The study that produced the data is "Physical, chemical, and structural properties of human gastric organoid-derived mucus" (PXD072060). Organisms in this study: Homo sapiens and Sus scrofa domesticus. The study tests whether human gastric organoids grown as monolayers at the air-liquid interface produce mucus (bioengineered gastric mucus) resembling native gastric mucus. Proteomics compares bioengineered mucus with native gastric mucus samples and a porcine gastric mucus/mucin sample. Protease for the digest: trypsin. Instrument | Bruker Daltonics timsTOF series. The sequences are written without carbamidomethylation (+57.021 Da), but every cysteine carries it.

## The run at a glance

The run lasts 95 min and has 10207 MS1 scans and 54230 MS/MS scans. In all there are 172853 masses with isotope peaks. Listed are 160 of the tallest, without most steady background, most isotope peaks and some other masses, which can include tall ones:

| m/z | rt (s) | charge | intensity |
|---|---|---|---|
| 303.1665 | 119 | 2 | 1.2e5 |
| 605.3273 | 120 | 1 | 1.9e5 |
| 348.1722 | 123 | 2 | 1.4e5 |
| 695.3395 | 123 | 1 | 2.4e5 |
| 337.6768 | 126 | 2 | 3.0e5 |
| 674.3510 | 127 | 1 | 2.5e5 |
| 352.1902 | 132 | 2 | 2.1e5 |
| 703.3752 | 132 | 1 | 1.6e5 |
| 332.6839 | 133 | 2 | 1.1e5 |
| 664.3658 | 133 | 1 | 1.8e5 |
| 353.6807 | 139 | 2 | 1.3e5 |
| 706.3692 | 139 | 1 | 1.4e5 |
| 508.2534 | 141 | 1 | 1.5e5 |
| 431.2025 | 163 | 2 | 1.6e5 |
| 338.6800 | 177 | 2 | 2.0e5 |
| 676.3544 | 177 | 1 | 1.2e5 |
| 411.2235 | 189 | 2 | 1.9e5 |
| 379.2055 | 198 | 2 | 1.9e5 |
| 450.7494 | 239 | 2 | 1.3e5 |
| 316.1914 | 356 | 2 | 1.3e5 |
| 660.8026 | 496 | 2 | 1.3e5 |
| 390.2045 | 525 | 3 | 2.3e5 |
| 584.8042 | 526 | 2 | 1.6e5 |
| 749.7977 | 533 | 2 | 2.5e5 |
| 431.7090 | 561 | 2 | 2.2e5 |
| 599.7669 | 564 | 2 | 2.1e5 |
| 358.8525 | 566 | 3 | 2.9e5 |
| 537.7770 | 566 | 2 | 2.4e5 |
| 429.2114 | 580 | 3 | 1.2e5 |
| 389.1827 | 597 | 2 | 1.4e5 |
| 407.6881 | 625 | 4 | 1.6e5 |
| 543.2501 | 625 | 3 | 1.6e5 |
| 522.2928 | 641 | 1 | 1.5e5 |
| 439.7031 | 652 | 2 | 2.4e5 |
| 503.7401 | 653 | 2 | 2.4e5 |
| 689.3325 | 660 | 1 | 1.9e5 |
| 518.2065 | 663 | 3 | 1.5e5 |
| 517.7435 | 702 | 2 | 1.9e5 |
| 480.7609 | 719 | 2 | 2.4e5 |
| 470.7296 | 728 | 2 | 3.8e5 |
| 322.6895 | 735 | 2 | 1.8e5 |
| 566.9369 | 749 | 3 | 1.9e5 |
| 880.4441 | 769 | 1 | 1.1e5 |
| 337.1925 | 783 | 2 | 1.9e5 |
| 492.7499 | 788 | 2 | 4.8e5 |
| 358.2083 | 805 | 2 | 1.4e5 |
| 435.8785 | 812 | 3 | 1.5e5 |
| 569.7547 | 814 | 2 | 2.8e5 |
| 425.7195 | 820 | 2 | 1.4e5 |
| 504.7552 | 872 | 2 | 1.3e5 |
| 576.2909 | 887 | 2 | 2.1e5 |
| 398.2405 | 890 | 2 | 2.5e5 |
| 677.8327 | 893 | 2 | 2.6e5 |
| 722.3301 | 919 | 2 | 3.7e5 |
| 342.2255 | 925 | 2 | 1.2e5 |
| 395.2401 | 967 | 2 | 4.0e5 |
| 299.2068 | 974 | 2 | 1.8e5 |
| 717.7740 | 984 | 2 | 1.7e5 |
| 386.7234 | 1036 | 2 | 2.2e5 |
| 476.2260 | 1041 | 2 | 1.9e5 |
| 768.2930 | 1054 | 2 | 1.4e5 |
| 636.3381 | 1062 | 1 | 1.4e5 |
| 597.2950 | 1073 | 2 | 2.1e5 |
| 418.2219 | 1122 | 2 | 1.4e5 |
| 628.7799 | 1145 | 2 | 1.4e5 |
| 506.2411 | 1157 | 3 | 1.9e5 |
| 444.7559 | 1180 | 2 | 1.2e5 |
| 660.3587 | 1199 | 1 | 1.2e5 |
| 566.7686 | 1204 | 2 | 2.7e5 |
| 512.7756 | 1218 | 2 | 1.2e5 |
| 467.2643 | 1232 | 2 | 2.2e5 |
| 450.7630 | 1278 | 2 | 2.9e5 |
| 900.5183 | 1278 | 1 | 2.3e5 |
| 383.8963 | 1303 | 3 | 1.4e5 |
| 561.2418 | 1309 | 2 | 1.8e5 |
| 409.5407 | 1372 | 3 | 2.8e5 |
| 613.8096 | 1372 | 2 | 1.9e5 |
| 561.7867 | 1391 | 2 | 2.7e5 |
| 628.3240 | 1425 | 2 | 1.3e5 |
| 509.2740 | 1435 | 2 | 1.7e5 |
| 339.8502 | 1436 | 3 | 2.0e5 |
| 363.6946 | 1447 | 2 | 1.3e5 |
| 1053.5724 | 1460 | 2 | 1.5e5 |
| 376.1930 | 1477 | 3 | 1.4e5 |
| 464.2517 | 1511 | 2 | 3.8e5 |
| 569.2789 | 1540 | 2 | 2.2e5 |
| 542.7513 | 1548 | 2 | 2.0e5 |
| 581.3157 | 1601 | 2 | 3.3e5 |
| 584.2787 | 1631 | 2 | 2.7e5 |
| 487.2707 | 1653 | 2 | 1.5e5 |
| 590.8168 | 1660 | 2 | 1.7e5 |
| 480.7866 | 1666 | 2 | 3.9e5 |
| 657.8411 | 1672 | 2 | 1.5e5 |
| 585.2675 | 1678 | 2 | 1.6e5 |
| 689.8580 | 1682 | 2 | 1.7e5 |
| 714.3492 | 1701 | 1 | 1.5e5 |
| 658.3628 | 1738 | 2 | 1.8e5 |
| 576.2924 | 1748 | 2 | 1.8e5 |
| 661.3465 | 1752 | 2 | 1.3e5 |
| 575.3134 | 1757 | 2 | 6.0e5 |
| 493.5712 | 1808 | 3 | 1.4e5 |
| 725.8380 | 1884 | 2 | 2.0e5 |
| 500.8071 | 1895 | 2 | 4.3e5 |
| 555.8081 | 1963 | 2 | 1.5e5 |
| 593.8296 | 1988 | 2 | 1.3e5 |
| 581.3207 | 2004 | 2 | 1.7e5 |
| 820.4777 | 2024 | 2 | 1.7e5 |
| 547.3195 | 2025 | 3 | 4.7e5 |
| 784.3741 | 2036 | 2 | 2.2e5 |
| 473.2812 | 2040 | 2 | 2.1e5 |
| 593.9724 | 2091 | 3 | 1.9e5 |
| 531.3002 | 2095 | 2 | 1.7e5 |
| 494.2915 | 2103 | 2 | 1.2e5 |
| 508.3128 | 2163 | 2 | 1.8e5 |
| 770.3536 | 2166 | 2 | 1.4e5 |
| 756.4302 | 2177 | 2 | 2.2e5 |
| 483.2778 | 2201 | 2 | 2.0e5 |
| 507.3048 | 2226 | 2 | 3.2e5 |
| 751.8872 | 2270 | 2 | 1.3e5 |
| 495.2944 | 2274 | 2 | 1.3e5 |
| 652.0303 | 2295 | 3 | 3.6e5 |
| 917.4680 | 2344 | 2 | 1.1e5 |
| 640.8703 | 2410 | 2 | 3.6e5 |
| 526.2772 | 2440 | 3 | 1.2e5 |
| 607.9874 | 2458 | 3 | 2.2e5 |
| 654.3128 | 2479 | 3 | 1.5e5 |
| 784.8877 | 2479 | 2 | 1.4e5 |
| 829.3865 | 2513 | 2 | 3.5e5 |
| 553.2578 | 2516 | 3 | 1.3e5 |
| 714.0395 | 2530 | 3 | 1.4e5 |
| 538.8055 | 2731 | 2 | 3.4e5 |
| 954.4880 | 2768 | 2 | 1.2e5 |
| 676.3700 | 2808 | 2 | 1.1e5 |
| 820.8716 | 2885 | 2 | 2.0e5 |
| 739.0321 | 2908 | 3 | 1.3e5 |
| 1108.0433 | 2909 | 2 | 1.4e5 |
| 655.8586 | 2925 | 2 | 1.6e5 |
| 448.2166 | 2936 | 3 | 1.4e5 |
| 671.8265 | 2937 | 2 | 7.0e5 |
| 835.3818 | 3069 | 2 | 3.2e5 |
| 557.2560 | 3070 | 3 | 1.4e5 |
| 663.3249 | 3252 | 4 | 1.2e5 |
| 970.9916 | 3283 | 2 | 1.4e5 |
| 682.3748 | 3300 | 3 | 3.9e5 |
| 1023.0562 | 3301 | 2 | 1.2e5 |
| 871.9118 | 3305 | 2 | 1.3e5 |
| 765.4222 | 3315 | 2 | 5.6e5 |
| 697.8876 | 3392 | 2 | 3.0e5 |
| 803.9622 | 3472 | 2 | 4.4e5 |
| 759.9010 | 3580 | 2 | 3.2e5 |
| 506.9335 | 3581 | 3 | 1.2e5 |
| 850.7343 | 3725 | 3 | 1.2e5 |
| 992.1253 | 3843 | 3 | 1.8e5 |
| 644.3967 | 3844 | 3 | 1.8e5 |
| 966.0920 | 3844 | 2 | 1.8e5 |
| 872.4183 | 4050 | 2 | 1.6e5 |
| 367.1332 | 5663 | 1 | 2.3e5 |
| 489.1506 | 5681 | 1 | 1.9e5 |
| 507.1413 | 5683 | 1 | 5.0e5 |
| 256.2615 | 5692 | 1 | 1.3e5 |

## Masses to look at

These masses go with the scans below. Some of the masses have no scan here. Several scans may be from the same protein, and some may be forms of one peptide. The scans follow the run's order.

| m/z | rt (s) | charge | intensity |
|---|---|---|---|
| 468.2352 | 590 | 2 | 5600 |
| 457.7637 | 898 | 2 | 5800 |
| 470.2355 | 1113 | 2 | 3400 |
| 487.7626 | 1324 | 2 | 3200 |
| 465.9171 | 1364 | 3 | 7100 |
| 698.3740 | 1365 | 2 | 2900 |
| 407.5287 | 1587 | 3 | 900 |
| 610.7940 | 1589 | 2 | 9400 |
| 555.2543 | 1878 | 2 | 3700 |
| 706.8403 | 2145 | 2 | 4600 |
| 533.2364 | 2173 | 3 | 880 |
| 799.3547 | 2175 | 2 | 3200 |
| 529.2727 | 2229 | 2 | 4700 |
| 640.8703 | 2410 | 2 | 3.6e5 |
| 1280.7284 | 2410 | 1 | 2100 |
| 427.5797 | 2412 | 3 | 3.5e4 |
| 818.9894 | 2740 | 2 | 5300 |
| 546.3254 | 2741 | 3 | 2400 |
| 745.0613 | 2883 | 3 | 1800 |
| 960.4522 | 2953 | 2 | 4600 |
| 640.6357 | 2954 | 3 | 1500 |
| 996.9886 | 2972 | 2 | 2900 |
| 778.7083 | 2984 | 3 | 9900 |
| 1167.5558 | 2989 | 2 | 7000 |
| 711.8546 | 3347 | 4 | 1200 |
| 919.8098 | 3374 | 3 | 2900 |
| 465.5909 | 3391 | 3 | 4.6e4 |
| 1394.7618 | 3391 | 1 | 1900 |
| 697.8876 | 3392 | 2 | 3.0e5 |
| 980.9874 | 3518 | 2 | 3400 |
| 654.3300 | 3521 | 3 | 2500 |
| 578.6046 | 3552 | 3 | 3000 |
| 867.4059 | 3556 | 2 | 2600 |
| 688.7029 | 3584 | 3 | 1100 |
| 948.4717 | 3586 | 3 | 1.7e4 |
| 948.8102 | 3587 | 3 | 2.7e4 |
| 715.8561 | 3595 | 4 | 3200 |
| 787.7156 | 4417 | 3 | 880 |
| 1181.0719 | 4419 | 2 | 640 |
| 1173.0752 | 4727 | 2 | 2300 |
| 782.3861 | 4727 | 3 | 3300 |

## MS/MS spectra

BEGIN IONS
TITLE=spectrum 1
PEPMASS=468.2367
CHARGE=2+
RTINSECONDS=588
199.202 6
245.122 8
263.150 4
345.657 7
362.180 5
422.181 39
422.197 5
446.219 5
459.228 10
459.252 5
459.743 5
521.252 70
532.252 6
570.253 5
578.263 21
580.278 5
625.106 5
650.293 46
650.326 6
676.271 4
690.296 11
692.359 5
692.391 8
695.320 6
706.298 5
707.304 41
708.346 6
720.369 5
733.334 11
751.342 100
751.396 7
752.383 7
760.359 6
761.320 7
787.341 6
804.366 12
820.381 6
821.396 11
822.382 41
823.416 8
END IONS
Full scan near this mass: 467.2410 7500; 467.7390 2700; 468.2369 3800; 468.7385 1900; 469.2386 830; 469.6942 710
Proposed peptide: LATEVCSR
Estimated probability: 0.99
Source protein: Gastric triacylglycerol lipase (LIPF, P07098)
Peak labels:
y3: 422.181
y4: 521.252
y5: 650.293
y6: 751.342
y7: 822.382
y2-NH3: 245.122
y6-H2O: 733.334
y7-H2O: 804.366
precursor-H2O 2+: 459.228

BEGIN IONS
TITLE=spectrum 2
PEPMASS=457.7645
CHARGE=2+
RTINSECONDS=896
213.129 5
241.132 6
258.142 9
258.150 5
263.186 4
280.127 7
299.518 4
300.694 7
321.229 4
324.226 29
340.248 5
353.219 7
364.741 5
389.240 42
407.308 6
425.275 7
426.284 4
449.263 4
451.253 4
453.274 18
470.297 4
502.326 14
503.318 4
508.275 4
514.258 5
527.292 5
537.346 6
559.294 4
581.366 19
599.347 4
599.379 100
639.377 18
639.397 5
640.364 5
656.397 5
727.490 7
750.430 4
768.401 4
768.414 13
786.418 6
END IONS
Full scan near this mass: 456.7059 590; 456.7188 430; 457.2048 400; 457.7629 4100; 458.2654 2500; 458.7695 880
Proposed peptide: DSIPLLEK
Estimated probability: 0.50
Lower-ranked matches: DSIPIIEK 0.50
These differ only by I and L, which have the same mass.
Source protein: Tetratricopeptide repeat protein 7A (TTC7A, A0A8D1MZL3, Sus scrofa)
Peak labels (best match):
y3: 389.240
y4: 502.326
y5: 599.379
b6: 639.377
b7: 768.414
y2-H2O: 258.142
y5-H2O: 581.366
b5-H2O: 508.275
internal-PLLE: 453.274

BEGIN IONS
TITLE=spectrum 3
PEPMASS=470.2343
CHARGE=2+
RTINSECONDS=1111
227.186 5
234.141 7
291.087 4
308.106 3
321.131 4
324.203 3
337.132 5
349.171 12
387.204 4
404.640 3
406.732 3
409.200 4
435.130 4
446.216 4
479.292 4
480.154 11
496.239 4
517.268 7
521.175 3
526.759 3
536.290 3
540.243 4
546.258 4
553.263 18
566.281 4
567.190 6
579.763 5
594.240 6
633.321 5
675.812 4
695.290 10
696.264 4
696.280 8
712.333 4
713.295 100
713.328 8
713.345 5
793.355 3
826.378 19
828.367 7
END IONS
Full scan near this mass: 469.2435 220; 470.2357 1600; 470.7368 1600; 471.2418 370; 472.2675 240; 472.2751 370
Proposed peptide: IICGFDSK
Estimated probability: 0.99
Source protein: Gastric triacylglycerol lipase (LIPF, P07098)
Peak labels:
y2: 234.141
y3: 349.171
y4: 496.239
y5: 553.263
y6: 713.295
y7: 826.378
b3: 387.204
b7: 793.355
y6-H2O: 695.290
y6-NH3: 696.264
internal-CGFD: 480.154

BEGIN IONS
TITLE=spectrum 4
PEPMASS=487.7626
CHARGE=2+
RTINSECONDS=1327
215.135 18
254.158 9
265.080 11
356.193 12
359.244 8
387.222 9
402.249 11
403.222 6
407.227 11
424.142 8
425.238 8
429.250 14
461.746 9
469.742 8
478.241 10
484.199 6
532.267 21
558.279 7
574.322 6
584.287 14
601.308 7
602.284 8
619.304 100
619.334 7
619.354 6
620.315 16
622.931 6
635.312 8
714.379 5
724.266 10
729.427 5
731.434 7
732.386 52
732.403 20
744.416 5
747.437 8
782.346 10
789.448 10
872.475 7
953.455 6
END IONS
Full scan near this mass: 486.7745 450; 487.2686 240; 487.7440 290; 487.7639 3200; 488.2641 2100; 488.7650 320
Proposed peptide: not identified

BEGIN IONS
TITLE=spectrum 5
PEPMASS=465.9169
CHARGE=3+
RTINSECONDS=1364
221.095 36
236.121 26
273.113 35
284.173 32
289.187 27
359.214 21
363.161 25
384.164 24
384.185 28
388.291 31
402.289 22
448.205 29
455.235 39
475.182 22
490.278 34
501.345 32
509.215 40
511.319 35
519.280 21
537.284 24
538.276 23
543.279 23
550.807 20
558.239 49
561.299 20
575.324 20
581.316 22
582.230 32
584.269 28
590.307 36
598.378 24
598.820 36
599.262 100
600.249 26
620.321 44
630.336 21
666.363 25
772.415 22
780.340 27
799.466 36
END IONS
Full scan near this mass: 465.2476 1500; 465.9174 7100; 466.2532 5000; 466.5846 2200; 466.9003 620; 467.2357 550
Proposed peptide: AQPHYSNPLVAAK
Estimated probability: 0.90
Source protein: Potassium-transporting ATPase subunit beta (ATP4B, P51164)
Peak labels:
y3: 289.187
y8: 799.466
y11 2+: 598.820
b8 2+: 448.205
y11-NH3 2+: 590.307
b7-H2O: 780.340

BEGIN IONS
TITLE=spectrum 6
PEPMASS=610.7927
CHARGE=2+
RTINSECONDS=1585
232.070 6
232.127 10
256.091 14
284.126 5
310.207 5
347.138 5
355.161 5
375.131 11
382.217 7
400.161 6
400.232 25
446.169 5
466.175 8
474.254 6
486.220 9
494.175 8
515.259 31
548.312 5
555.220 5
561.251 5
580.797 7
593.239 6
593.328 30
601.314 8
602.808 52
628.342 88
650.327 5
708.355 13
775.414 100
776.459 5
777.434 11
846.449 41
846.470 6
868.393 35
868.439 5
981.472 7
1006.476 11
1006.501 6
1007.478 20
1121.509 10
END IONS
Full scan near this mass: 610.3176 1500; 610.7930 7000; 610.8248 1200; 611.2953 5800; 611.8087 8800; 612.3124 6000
Proposed peptide: VDCAFLDQPR
Estimated probability: 0.99
Source protein: Potassium-transporting ATPase subunit beta (ATP4B, P51164)
Peak labels:
y3: 400.232
y4: 515.259
y5: 628.342
y6: 775.414
y7: 846.449
y8: 1006.476
y9: 1121.509
y9 2+: 561.251
b3: 375.131
b4: 446.169
b5: 593.239
y3-H2O: 382.217
a3: 347.138
internal-DCAF: 494.175

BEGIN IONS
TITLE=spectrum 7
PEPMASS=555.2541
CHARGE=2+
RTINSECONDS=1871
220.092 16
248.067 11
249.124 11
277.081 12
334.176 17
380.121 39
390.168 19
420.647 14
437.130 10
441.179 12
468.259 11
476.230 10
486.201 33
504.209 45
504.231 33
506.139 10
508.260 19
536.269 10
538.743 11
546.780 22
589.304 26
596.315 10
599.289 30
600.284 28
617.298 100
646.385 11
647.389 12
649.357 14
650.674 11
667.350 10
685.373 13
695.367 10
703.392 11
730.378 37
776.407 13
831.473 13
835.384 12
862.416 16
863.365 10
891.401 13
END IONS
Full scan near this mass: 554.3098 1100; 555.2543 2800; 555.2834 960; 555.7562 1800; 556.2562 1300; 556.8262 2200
Proposed peptide: EM[Oxidation]LNLLCSN
Estimated probability: 0.99
Source protein: Gastric triacylglycerol lipase (LIPF, P07098)
Peak labels:
y2: 220.092
y3: 380.121
b2: 277.081
b3: 390.168
b4: 504.209
b5: 617.298
b6: 730.378
b4-H2O: 486.201
b5-H2O: 599.289
a5: 589.304
internal-CS: 248.067

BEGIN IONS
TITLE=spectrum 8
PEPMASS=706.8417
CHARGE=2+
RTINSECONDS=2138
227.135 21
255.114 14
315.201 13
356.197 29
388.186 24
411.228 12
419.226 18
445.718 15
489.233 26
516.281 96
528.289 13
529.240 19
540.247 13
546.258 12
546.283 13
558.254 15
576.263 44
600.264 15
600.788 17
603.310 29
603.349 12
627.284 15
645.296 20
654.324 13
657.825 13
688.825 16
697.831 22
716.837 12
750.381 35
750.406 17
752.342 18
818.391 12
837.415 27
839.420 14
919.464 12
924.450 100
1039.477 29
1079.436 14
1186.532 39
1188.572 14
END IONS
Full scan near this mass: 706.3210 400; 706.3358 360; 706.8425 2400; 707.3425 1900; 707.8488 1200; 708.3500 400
Proposed peptide: IM[Oxidation]LDSSN[Ammonia-loss]LQHQK
Estimated probability: 0.15
Lower-ranked matches: IM[Oxidation]LDSSNLQHQ[Ammonia-loss]K 0.05; IM[Oxidation]LDSSNLQ[Ammonia-loss]HQK 0.05
The site of the modification is ambiguous.
Source protein: Exosome complex exonuclease RRP44 (DIS3, A0A4X1VE68, Sus scrofa), if the peptide is right
Peak labels (best match):
y6: 750.381
y7: 837.415
y8: 924.450
y9: 1039.477
b4: 489.233
b5: 576.263
b3-H2O: 356.197
b5-H2O: 558.254
b6-H2O: 645.296
precursor-H2O 2+: 697.831

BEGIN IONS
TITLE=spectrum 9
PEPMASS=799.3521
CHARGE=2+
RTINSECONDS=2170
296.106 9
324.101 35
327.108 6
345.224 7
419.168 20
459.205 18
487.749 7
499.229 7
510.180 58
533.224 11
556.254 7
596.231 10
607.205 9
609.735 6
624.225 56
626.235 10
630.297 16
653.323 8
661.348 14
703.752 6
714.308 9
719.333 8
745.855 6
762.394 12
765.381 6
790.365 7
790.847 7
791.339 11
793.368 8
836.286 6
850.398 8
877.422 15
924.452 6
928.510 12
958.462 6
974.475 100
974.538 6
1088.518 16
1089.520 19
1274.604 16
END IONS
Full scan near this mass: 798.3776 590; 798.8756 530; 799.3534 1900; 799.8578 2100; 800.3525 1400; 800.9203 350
Proposed peptide: YCWNPDTGQMLGR
Estimated probability: 0.99
Source protein: Potassium-transporting ATPase subunit beta (ATP4B, P51164)
Peak labels:
y3: 345.224
y6: 661.348
y7: 762.394
y8: 877.422
y9: 974.475
y9 2+: 487.749
y10: 1088.518
y11: 1274.604
b2: 324.101
b3: 510.180
b4: 624.225
b4-NH3: 607.205
a2: 296.106
a4: 596.231
precursor-NH3 2+: 790.847
y10 M+1: 1089.520

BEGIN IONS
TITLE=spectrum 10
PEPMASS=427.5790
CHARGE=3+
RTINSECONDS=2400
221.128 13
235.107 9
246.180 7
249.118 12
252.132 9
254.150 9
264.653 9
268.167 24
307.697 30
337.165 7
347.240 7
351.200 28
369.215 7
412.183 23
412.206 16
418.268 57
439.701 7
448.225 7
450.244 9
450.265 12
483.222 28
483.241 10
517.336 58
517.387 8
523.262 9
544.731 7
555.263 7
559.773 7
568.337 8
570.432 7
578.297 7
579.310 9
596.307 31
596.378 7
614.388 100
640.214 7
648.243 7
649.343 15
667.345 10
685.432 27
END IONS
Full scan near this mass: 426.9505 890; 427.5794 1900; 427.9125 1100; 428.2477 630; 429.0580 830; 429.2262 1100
Proposed peptide: TFYALAPVATVK
Estimated probability: 0.99
Source protein: Gastric triacylglycerol lipase (LIPF, P07098)
Peak labels:
y2: 246.180
y4: 418.268
y5: 517.336
y6: 614.388
y6 2+: 307.697
y7: 685.432
b3: 412.183
b4: 483.222
b5: 596.307
b6: 667.345
y6-H2O: 596.378
b5-H2O: 578.297
b6-H2O: 649.343
a2: 221.128
internal-YA: 235.107
internal-APV: 268.167
internal-PVAT: 369.215

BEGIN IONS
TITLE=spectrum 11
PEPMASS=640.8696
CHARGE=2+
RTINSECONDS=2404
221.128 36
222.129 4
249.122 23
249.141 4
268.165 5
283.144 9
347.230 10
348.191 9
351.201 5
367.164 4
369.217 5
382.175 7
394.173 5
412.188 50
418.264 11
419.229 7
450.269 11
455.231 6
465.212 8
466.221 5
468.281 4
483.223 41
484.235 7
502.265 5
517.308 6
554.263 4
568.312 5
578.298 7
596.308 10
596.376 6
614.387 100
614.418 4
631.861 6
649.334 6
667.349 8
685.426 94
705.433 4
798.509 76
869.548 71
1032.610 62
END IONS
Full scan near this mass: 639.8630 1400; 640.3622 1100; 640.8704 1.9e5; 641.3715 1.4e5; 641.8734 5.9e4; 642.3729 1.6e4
The same neutral mass as scan 10, at another charge and at about the same time. Shared peaks include scan 10's b3, b4, b5, b6, y4, y6 and y7.
Proposed peptide: TFYALAPVATVK
Estimated probability: 0.99
Source protein: Gastric triacylglycerol lipase (LIPF, P07098)
Peak labels:
y3: 347.230
y4: 418.264
y6: 614.387
y7: 685.426
y8: 798.509
y9: 869.548
y10: 1032.610
b2: 249.122
b3: 412.188
b4: 483.223
b5: 596.308
b6: 667.349
y6-H2O: 596.376
b3-H2O: 394.173
b4-H2O: 465.212
b5-H2O: 578.298
b6-H2O: 649.334
a2: 221.128
a4: 455.231
a5: 568.312
precursor-H2O 2+: 631.861
internal-APV: 268.165
internal-YAL: 348.191
internal-FYA: 382.175
internal-YALA: 419.229
internal-PVATV: 468.281
a2 M+1: 222.129

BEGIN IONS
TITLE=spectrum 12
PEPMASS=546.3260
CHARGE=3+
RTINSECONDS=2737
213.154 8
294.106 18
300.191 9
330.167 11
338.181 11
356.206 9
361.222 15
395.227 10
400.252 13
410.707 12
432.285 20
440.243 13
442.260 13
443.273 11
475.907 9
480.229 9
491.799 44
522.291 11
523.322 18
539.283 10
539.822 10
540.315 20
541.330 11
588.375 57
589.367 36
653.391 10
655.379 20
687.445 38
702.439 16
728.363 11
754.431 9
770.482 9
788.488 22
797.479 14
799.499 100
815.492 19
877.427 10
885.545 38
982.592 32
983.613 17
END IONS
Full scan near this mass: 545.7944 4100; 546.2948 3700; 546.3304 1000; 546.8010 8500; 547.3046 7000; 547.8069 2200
Proposed peptide: VSLLQNPPTVGVATLK
Estimated probability: 0.99
Source protein: V-set and immunoglobulin domain-containing protein 2 (VSIG2, Q96IQ7)
Peak labels:
y4: 432.285
y6: 588.375
y7: 687.445
y8: 788.488
y9: 885.545
y9 2+: 443.273
y10: 982.592
y10 2+: 491.799
b3: 300.191
b5: 541.330
b6: 655.379
y8-H2O: 770.482
y11-H2O 2+: 539.822
b5-H2O: 523.322
precursor-H2O 3+: 540.315
internal-PPTV: 395.227

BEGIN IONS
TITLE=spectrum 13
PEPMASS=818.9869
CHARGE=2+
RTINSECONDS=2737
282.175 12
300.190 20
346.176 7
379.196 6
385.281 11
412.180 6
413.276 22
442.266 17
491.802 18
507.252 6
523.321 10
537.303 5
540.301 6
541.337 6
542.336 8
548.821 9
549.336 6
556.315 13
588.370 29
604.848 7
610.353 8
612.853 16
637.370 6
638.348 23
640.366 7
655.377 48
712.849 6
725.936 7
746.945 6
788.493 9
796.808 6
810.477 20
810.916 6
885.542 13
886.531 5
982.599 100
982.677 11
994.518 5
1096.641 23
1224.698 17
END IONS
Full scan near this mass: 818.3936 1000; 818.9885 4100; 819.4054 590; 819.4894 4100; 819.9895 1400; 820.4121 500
The same neutral mass as scan 12, in a different charge state and at about the same time. The peaks in common include that scan's b3, b5, b6, y6, y8, y9, y10 and y10 2+.
Proposed peptide: VSLLQNPPTVGVATLK
Estimated probability: 0.99
Source protein: V-set and immunoglobulin domain-containing protein 2 (VSIG2, Q96IQ7)
Peak labels:
y6: 588.370
y8: 788.493
y9: 885.542
y10: 982.599
y10 2+: 491.802
y11: 1096.641
y11 2+: 548.821
y12: 1224.698
y12 2+: 612.853
y14 2+: 725.936
b3: 300.190
b4: 413.276
b5: 541.337
b6: 655.377
b5-H2O: 523.321
b6-H2O: 637.370
b6-NH3: 638.348
a4: 385.281
precursor-NH3 2+: 810.477
internal-SLLQ: 442.266

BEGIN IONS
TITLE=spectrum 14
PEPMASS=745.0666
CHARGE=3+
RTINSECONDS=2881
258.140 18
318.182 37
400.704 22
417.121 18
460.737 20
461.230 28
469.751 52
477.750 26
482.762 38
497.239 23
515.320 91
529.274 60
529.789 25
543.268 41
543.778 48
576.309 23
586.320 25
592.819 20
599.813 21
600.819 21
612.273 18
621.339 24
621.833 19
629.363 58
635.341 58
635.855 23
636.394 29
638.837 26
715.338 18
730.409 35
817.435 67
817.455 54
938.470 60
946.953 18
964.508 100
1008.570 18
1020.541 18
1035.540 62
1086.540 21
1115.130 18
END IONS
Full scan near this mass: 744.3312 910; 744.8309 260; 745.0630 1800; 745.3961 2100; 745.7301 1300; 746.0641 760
Proposed peptide: VGHSQGTTIGFIAFSTNPSLAK
Estimated probability: 0.90
Source protein: Gastric triacylglycerol lipase (LIPF, P07098)
Peak labels:
y5: 515.320
y6: 629.363
y7: 730.409
y8: 817.435
y9: 964.508
y9 2+: 482.762
y10: 1035.540
b10: 938.470
b11 2+: 543.268
b12 2+: 599.813
b13 2+: 635.341
y8-NH3 2+: 400.704
b10-H2O 2+: 460.737
b10-NH3 2+: 461.230
internal-IGF: 318.182

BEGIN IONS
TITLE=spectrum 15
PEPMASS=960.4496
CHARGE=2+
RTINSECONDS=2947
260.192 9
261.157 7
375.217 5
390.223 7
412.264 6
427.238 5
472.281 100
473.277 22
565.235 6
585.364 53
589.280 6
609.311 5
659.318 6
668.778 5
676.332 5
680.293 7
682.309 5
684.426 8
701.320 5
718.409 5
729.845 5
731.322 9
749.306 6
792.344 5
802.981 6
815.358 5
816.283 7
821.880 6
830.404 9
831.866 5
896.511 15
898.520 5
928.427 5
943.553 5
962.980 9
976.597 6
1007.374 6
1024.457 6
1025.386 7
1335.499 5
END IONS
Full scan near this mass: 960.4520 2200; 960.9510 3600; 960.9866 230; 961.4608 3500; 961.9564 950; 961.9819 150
Proposed peptide: FLQMCNDDPDVLPDLK
Estimated probability: 0.99
Source protein: 2-oxoglutarate dehydrogenase complex component E1 (OGDH, Q02218)
Peak labels:
y2: 260.192
y3: 375.217
y4: 472.281
y5: 585.364
y6: 684.426
y8: 896.511
b2: 261.157
b5: 680.293
b8-NH3: 1007.374

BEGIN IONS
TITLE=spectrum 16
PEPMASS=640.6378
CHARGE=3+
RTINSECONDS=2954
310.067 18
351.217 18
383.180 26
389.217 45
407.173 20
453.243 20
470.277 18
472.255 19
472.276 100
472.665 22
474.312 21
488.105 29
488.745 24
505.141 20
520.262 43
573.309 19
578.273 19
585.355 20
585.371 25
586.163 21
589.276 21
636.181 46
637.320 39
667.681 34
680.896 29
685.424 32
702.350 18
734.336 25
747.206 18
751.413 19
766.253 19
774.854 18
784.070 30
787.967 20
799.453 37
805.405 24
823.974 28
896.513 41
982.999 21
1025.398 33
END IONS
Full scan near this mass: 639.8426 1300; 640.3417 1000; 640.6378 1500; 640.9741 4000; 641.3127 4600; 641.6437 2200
Same neutral mass as scan 15, at another charge and at about the same time. Shared peaks include that scan's y4, y5 and y8.
Proposed peptide: FLQMCNDDPDVLPDLK
Estimated probability: 0.90
Source protein: 2-oxoglutarate dehydrogenase complex component E1 (OGDH, Q02218)
Peak labels:
y4: 472.276
y5: 585.355
y7: 799.453
y8: 896.513
b3: 389.217
b4: 520.262
internal-PDVLPD: 637.320

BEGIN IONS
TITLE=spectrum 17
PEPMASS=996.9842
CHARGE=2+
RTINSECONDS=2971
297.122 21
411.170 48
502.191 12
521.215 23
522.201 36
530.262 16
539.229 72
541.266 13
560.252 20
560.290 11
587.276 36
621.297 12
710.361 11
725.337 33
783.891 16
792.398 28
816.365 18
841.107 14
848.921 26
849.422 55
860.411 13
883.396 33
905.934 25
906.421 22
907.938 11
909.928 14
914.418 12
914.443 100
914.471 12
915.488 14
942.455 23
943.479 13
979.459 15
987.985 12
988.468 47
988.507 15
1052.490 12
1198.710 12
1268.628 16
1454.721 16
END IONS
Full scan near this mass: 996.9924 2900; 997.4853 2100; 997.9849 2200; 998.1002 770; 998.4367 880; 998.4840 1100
Proposed peptide: LDVYLSHNPAGTSVQNMF
Estimated probability: 0.90
Source protein: Gastric triacylglycerol lipase (LIPF, P07098)
Peak labels:
y2: 297.122
y3: 411.170
y4: 539.229
y6: 725.337
y8: 883.396
b8: 942.455
b12: 1268.628
b14: 1454.721
b16 2+: 848.921
b17 2+: 914.443
y4-H2O: 521.215
y4-NH3: 522.201
b17-NH3 2+: 905.934
a8: 914.471
precursor-H2O 2+: 987.985
precursor-NH3 2+: 988.468

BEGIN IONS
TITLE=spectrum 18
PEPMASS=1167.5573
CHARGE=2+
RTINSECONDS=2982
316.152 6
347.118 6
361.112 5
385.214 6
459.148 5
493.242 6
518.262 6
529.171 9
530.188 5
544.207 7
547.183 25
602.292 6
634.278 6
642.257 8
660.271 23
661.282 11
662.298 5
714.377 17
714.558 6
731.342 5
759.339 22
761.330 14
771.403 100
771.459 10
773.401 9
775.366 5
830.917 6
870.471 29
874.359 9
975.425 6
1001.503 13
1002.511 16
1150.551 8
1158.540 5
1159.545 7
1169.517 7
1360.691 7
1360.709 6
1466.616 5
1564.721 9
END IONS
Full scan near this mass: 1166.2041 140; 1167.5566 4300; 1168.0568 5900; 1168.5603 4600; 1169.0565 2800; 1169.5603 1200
Proposed peptide: EGCEAIVDTGTSLMVGPVDEVR
Estimated probability: 0.90
Source protein: Cathepsin D (CTSD, P07339)
Peak labels:
y4: 518.262
y6: 714.377
y7: 771.403
y8: 870.471
y9: 1001.503
b5: 547.183
b6: 660.271
b7: 759.339
b8: 874.359
b9: 975.425
y3-H2O: 385.214
b5-H2O: 529.171
b6-H2O: 642.257
a7: 731.342
precursor-H2O 2+: 1158.540
internal-VDT: 316.152
y9 M+1: 1002.511

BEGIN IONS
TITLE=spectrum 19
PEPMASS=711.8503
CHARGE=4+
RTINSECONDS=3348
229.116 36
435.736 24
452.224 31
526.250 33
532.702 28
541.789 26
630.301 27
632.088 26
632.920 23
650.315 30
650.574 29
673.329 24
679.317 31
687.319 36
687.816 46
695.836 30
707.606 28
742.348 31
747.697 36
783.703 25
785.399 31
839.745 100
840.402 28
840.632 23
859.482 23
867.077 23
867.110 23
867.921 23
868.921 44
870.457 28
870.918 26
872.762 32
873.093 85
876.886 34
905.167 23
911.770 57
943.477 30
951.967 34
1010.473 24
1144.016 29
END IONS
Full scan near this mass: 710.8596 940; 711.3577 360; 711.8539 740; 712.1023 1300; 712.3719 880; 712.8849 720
Proposed peptide: LDVYLSHNPAGTSVQNMFHWTQ[Deamidated]AVK
Estimated probability: 0.55
Lower-ranked matches: LDVYLSHNPAGTSVQN[Deamidated]MFHWTQAVK 0.10
The site of the modification is ambiguous.
Source protein: Gastric triacylglycerol lipase (LIPF, P07098), if the peptide is right
Peak labels (best match):
y7: 870.457
y7 2+: 435.736
y11 2+: 695.836
y13 3+: 526.250
y15 2+: 867.921
y17 2+: 951.967
y20 3+: 747.697
y21 3+: 785.399
y22 3+: 839.745
y23 3+: 872.762
b2: 229.116
b23 3+: 867.077
y11-NH3 2+: 687.319
b16-NH3 2+: 840.402
precursor-NH3 4+: 707.606
y11-NH3 2+ M+1: 687.816
y23 3+ M+1: 873.093

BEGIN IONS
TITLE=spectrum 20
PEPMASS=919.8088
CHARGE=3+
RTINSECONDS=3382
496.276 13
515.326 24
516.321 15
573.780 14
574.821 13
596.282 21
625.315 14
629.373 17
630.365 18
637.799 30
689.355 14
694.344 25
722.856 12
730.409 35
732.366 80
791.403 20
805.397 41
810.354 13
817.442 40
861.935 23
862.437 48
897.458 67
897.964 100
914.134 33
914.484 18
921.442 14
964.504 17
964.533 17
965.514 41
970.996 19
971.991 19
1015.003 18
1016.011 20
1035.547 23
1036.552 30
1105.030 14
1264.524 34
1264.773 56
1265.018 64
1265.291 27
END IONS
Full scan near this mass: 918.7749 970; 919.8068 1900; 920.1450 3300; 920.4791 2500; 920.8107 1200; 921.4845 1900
Against scan 14, this peptide measures about 524.23 Da heavier. The peaks in common include that scan's y5, y6, y7, y8, y9 and y10. Shifted by that mass, divided by the ion's charge: that scan's b11 2+ to 805.397 (b15 2+ here), b12 2+ to 861.935 (b16 2+ here), b13 2+ to 897.458 (b17 2+ here).
Proposed peptide: [Gln->pyro-Glu]-QLHYVGHSQGTTIGFIAFSTNPSLAK
Estimated probability: 0.90
Source protein: Gastric triacylglycerol lipase (LIPF, P07098)
Peak labels:
y5: 515.326
y6: 629.373
y7: 730.409
y8: 817.442
y9: 964.504
y10: 1035.547
y11 2+: 574.821
b11 2+: 596.282
b15 2+: 805.397
b16 2+: 861.935
b17 2+: 897.458
b18 2+: 970.996
b12-H2O 2+: 637.799
b13-H2O 2+: 694.344
b14-H2O 2+: 722.856
precursor-NH3 3+: 914.134
b17 2+ M+1: 897.964

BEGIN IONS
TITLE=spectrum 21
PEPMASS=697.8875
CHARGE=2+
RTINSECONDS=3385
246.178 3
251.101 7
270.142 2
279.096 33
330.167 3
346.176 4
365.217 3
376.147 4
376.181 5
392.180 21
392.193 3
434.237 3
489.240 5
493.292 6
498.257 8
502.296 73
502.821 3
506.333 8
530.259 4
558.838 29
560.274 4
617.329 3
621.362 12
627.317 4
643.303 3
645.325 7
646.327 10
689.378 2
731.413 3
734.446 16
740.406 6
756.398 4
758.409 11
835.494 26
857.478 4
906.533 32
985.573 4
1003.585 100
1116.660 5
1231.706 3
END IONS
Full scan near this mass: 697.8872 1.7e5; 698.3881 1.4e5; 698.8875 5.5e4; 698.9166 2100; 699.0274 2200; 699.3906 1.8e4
Proposed peptide: YDLPATIDFIVK
Estimated probability: 0.99
Source protein: Gastric triacylglycerol lipase (LIPF, P07098)
Peak labels:
y2: 246.178
y4: 506.333
y5: 621.362
y6: 734.446
y7: 835.494
y8: 906.533
y9: 1003.585
y9 2+: 502.296
y10: 1116.660
y10 2+: 558.838
y11: 1231.706
b2: 279.096
b3: 392.180
b4: 489.240
b5: 560.274
y9-H2O: 985.573
y9-H2O 2+: 493.292
b6-H2O: 643.303
b7-H2O: 756.398
a2: 251.101
precursor-NH3 2+: 689.378
internal-TID: 330.167
internal-PATID: 498.257
internal-PATIDF: 645.325

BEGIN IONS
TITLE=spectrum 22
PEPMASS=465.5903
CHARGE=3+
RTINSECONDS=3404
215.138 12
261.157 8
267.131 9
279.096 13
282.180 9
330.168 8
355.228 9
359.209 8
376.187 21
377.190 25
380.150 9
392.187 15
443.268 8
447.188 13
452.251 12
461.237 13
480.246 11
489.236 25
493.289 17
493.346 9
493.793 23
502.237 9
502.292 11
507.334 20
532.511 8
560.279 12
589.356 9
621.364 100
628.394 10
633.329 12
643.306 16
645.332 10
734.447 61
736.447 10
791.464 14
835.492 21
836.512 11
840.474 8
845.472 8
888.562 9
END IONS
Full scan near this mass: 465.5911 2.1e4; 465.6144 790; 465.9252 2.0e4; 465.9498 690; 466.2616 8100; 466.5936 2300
Same neutral mass as scan 21, in a different charge state and at about the same time. Recurring here: scan 21's b2, b3, b4, b5, y5, y6, y7 and y9 2+.
Proposed peptide: YDLPATIDFIVK
Estimated probability: 0.99
Source protein: Gastric triacylglycerol lipase (LIPF, P07098)
Peak labels:
y5: 621.364
y6: 734.447
y7: 835.492
y9 2+: 502.292
b2: 279.096
b3: 392.187
b4: 489.236
b5: 560.279
y6-NH3 2+: 359.209
y9-H2O 2+: 493.289
b6-H2O: 643.306
internal-TI: 215.138
internal-LPA: 282.180
internal-TID: 330.168
internal-IDF: 376.187

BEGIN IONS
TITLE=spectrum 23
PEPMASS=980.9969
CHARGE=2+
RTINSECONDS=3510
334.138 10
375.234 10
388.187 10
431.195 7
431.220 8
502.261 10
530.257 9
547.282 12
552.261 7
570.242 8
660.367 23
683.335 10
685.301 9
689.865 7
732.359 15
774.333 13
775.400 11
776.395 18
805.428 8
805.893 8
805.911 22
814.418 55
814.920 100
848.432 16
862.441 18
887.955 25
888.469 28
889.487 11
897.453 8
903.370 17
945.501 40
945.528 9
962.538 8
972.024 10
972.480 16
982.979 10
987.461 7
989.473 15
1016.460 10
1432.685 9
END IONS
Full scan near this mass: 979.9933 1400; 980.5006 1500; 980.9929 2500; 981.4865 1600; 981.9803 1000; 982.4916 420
Proposed peptide: ADFPVDEELGLDLGDLSR
Estimated probability: 0.90
Source protein: Protein disulfide-isomerase A2 (PDIA2, Q13087)
Peak labels:
y3: 375.234
y5: 547.282
y6: 660.367
y7: 775.400
y8: 888.469
y9: 945.501
y15 2+: 814.418
y16 2+: 887.955
b3: 334.138
b4: 431.195
b5: 530.257
b7: 774.333
b8: 903.370
b9: 1016.460
y15-NH3 2+: 805.893
precursor-NH3 2+: 972.480
internal-PVDEE: 570.242
y15 2+ M+1: 814.920

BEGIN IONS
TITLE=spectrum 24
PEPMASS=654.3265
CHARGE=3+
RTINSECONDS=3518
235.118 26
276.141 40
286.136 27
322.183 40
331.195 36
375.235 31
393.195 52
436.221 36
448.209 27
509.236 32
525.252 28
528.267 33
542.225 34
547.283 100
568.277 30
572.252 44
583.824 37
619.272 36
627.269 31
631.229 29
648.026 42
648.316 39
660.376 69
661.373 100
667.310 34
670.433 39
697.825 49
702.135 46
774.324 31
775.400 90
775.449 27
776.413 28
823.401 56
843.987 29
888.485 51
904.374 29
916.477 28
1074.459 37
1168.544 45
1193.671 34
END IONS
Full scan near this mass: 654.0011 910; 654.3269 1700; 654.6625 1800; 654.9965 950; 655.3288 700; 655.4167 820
Same neutral mass as scan 23, at another charge and at about the same time. The peaks in common include scan 23's b7, y3, y5, y6, y7 and y8.
Proposed peptide: ADFPVDEELGLDLGDLSR
Estimated probability: 0.90
Source protein: Protein disulfide-isomerase A2 (PDIA2, Q13087)
Peak labels:
y3: 375.235
y5: 547.283
y6: 660.376
y7: 775.400
y8: 888.485
b7: 774.324
b6-H2O: 627.269
b11-H2O: 1168.544
precursor-H2O 3+: 648.316

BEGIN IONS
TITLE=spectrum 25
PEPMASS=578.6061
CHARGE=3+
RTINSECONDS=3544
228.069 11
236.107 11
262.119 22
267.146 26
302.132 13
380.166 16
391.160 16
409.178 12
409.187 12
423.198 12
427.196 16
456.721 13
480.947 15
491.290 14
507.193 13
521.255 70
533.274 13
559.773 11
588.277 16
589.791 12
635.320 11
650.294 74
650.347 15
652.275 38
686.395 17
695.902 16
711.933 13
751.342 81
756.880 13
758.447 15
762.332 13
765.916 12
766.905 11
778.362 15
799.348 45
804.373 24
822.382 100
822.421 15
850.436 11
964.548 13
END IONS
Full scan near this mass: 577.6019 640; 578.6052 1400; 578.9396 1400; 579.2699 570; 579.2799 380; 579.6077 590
Relative to scan 1, the neutral mass is about 798.34 Da heavier. Recurring here: that scan's y4, y5, y6 and y7.
Proposed peptide: NFFDQFLATEVCSR
Estimated probability: 0.99
Source protein: Gastric triacylglycerol lipase (LIPF, P07098)
Peak labels:
y4: 521.255
y5: 650.294
y6: 751.342
y7: 822.382
b2: 262.119
b3: 409.187
b5: 652.275
b6: 799.348
y7-H2O: 804.373
b4-NH3: 507.193
internal-FDQ: 391.160

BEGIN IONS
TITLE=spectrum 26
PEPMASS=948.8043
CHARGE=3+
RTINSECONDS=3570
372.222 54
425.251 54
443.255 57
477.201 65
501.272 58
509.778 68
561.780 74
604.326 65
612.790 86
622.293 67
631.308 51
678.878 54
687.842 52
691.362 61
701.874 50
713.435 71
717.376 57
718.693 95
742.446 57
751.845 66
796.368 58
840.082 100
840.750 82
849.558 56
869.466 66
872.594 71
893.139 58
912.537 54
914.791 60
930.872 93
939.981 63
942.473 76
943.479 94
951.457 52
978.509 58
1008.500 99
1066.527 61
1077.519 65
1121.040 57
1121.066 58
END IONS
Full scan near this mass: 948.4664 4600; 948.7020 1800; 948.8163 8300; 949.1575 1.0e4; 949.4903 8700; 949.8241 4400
Proposed peptide: unidentified

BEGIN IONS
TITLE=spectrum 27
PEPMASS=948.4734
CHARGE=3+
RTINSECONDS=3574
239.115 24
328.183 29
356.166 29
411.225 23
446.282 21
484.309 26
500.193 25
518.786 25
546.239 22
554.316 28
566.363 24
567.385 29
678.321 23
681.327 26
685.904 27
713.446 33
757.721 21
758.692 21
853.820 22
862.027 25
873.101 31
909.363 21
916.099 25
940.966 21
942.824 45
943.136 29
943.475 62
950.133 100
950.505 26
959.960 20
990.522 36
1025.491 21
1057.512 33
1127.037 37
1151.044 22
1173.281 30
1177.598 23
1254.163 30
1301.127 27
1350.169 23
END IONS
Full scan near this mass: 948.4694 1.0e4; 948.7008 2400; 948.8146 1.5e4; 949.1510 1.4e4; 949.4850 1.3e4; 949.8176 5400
Proposed peptide: LDVYLSHNPAGTSVQNMFHWTQAVK
Estimated probability: 0.60
Source protein: Gastric triacylglycerol lipase (LIPF, P07098), if the peptide is right
Peak labels:
b3: 328.183
b13 2+: 678.321

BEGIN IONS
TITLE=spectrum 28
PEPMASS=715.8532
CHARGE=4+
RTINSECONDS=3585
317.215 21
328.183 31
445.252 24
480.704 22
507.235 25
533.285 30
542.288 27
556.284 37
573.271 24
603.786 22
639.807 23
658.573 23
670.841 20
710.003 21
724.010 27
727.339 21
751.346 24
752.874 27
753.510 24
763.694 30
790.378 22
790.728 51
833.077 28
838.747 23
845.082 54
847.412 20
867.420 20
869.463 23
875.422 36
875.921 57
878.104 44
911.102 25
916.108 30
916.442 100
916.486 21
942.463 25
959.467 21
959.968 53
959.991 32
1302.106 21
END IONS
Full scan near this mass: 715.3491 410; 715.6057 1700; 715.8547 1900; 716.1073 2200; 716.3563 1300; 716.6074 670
Proposed peptide: LDVYLSHNPAGTSVQN[Deamidated]M[Oxidation]FHWTQAVK
Estimated probability: 0.75
Source protein: Gastric triacylglycerol lipase (LIPF, P07098), if the peptide is right
Peak labels:
y3: 317.215
y7: 869.463
y10 2+: 639.807
y14 2+: 847.412
y15 2+: 875.921
y17 2+: 959.968
y19 3+: 724.010
y21 3+: 790.728
y22 3+: 845.082
y23 3+: 878.104
y24 3+: 916.442
b3: 328.183
b8: 942.463
y9-H2O 2+: 573.271
y15-NH3 2+: 867.420

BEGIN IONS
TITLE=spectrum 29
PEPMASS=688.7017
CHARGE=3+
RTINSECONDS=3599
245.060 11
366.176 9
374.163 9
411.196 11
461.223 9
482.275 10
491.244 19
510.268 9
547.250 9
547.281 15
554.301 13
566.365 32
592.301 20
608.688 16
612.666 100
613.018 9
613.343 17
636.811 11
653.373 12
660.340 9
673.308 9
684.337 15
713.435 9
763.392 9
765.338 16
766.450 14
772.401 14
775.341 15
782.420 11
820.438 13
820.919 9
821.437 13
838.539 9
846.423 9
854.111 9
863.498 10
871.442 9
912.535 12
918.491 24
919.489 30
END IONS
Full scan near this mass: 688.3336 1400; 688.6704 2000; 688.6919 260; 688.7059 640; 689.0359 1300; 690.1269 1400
Proposed peptide: EVPVVCEVVSEAIVHAAQK
Estimated probability: 0.90
Source protein: Rab15 effector protein (REP15, Q6BDI9)
Peak labels:
y5: 554.301
y6: 653.373
y7: 766.450
y15 2+: 820.438
y17 2+: 918.491
b6: 684.337

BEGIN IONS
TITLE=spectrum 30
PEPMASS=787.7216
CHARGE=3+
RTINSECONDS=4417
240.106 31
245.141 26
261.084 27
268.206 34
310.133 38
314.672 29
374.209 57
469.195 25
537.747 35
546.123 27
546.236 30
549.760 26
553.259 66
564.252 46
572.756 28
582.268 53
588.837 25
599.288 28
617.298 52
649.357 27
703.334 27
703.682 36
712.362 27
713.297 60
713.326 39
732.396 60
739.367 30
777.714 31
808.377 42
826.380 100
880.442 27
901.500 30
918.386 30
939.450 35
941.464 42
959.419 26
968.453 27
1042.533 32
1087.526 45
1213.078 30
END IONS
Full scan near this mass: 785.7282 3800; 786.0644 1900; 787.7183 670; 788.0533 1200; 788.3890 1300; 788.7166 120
Compared with scan 3, this peptide measures about 1421.69 Da heavier. Shared peaks include scan 3's y5, y6 and y7.
Proposed peptide: EM[Oxidation]LNLLCSNALFIICGFDSK
Estimated probability: 0.90
Source protein: Gastric triacylglycerol lipase (LIPF, P07098)
Peak labels:
y5: 553.259
y6: 713.297
y7: 826.380
y8: 939.450
b5: 617.298
y7-H2O: 808.377
b5-H2O: 599.288
b6-H2O: 712.362
b8-H2O: 959.419

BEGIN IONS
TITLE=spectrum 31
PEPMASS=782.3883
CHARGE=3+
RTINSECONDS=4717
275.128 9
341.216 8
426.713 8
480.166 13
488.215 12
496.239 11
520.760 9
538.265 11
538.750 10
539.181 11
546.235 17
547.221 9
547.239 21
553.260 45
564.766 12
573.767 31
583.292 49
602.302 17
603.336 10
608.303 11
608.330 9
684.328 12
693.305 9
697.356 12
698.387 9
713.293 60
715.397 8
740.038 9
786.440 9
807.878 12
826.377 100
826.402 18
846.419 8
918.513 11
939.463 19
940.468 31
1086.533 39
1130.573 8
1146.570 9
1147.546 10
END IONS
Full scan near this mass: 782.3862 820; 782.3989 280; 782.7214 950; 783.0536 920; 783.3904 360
Relative to scan 30, the neutral mass is about 16.00 Da lighter. The peaks in common include scan 30's y5, y6, y7 and y8.
Proposed peptide: EMLNLLCSNALFIICGFDSK
Estimated probability: 0.90
Source protein: Gastric triacylglycerol lipase (LIPF, P07098)
Peak labels:
y4: 496.239
y5: 553.260
y6: 713.293
y7: 826.377
y8: 939.463
y9: 1086.533
b4: 488.215
y12-NH3 2+: 684.328
y14-NH3 2+: 807.878
b5-H2O: 583.292
b6-NH3: 697.356
internal-LNL: 341.216

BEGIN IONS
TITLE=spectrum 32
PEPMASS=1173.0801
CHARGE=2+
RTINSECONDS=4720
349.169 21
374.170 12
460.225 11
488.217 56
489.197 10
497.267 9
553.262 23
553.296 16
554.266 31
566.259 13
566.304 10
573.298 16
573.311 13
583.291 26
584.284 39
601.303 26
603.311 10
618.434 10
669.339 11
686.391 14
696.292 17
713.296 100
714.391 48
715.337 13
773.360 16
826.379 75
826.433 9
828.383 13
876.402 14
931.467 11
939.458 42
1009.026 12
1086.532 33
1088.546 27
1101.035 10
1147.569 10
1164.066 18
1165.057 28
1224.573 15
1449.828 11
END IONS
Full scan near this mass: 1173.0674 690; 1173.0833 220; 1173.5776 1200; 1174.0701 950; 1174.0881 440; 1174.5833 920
The same neutral mass as scan 31, at another charge and at about the same time. The peaks in common include that scan's b4, y5, y6, y7, y8 and y9.
Proposed peptide: EMLNLLCSNALFIICGFDSK
Estimated probability: 0.99
Source protein: Gastric triacylglycerol lipase (LIPF, P07098)
Peak labels:
y3: 349.169
y5: 553.262
y6: 713.296
y7: 826.379
y8: 939.458
y9: 1086.532
b3: 374.170
b4: 488.217
b5: 601.303
b6: 714.391
b5-H2O: 583.291
b5-NH3: 584.284
a4: 460.225
a5: 573.311
a6: 686.391
precursor-H2O 2+: 1164.066

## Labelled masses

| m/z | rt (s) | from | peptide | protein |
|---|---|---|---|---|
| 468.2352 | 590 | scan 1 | LATEVCSR | LIPF |
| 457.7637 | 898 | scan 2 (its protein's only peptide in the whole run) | DSIPLLEK (I or L uncertain) | TTC7A (rests on one peptide) |
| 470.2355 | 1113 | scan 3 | IICGFDSK | LIPF |
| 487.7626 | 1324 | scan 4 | unassigned | - |
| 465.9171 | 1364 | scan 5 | AQPHYSNPLVAAK | ATP4B |
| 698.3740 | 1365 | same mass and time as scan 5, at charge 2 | AQPHYSNPLVAAK | ATP4B |
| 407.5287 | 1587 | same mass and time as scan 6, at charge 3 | VDCAFLDQPR | ATP4B |
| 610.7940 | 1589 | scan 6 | VDCAFLDQPR | ATP4B |
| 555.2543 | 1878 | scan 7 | EM[Oxidation]LNLLCSN | LIPF |
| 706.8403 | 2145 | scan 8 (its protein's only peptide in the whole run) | IM[Oxidation]LDSSN[Ammonia-loss]LQHQK (only a guess) | DIS3, if the peptide is right (rests on one peptide) |
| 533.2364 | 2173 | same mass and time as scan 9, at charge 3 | YCWNPDTGQMLGR | ATP4B |
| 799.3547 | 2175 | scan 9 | YCWNPDTGQMLGR | ATP4B |
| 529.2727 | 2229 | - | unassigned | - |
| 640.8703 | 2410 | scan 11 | TFYALAPVATVK | LIPF |
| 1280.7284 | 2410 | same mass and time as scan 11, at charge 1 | TFYALAPVATVK | LIPF |
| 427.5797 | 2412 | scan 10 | TFYALAPVATVK | LIPF |
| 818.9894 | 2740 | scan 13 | VSLLQNPPTVGVATLK | VSIG2 |
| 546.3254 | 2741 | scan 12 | VSLLQNPPTVGVATLK | VSIG2 |
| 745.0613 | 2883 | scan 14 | VGHSQGTTIGFIAFSTNPSLAK | LIPF |
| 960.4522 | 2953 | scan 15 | FLQMCNDDPDVLPDLK | OGDH |
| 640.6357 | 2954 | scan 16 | FLQMCNDDPDVLPDLK | OGDH |
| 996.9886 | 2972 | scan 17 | LDVYLSHNPAGTSVQNMF | LIPF |
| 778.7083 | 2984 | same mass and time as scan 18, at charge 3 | EGCEAIVDTGTSLMVGPVDEVR | CTSD |
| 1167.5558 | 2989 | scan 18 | EGCEAIVDTGTSLMVGPVDEVR | CTSD |
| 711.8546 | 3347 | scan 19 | LDVYLSHNPAGTSVQNMFHWTQ[Deamidated]AVK (uncertain) | LIPF, if the peptide is right |
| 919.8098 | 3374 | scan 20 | [Gln->pyro-Glu]-QLHYVGHSQGTTIGFIAFSTNPSLAK | LIPF |
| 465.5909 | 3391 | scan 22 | YDLPATIDFIVK | LIPF |
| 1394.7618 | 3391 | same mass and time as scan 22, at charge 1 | YDLPATIDFIVK | LIPF |
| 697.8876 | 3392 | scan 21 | YDLPATIDFIVK | LIPF |
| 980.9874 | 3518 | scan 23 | ADFPVDEELGLDLGDLSR | PDIA2 |
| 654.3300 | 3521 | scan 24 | ADFPVDEELGLDLGDLSR | PDIA2 |
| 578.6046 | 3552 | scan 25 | NFFDQFLATEVCSR | LIPF |
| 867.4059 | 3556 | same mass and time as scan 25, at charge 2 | NFFDQFLATEVCSR | LIPF |
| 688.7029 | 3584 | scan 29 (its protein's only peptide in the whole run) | EVPVVCEVVSEAIVHAAQK | REP15 (rests on one peptide) |
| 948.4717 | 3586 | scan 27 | LDVYLSHNPAGTSVQNMFHWTQAVK (uncertain) | LIPF, if the peptide is right |
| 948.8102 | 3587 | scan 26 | unassigned | - |
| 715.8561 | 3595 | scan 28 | LDVYLSHNPAGTSVQN[Deamidated]M[Oxidation]FHWTQAVK (uncertain) | LIPF, if the peptide is right |
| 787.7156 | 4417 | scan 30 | EM[Oxidation]LNLLCSNALFIICGFDSK | LIPF |
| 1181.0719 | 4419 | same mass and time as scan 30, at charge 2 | EM[Oxidation]LNLLCSNALFIICGFDSK | LIPF |
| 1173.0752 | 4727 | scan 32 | EMLNLLCSNALFIICGFDSK | LIPF |
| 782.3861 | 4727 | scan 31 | EMLNLLCSNALFIICGFDSK | LIPF |

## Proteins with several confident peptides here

- Scans 1, 3, 7, 10, 11, 14, 17, 20, 21, 22, 25, 30, 31 and 32: 10 peptides of Gastric triacylglycerol lipase (LIPF, P07098). These scans cover residues 148-159, 165-190, 194-205, 235-268 and 275-292 of its 398 residues. Scans 19, 27 and 28 may belong here too.
- Scans 5, 6 and 9: 3 peptides of Potassium-transporting ATPase subunit beta (ATP4B, P51164). These scans cover residues 20-32, 199-208 and 237-249 of its 291 residues.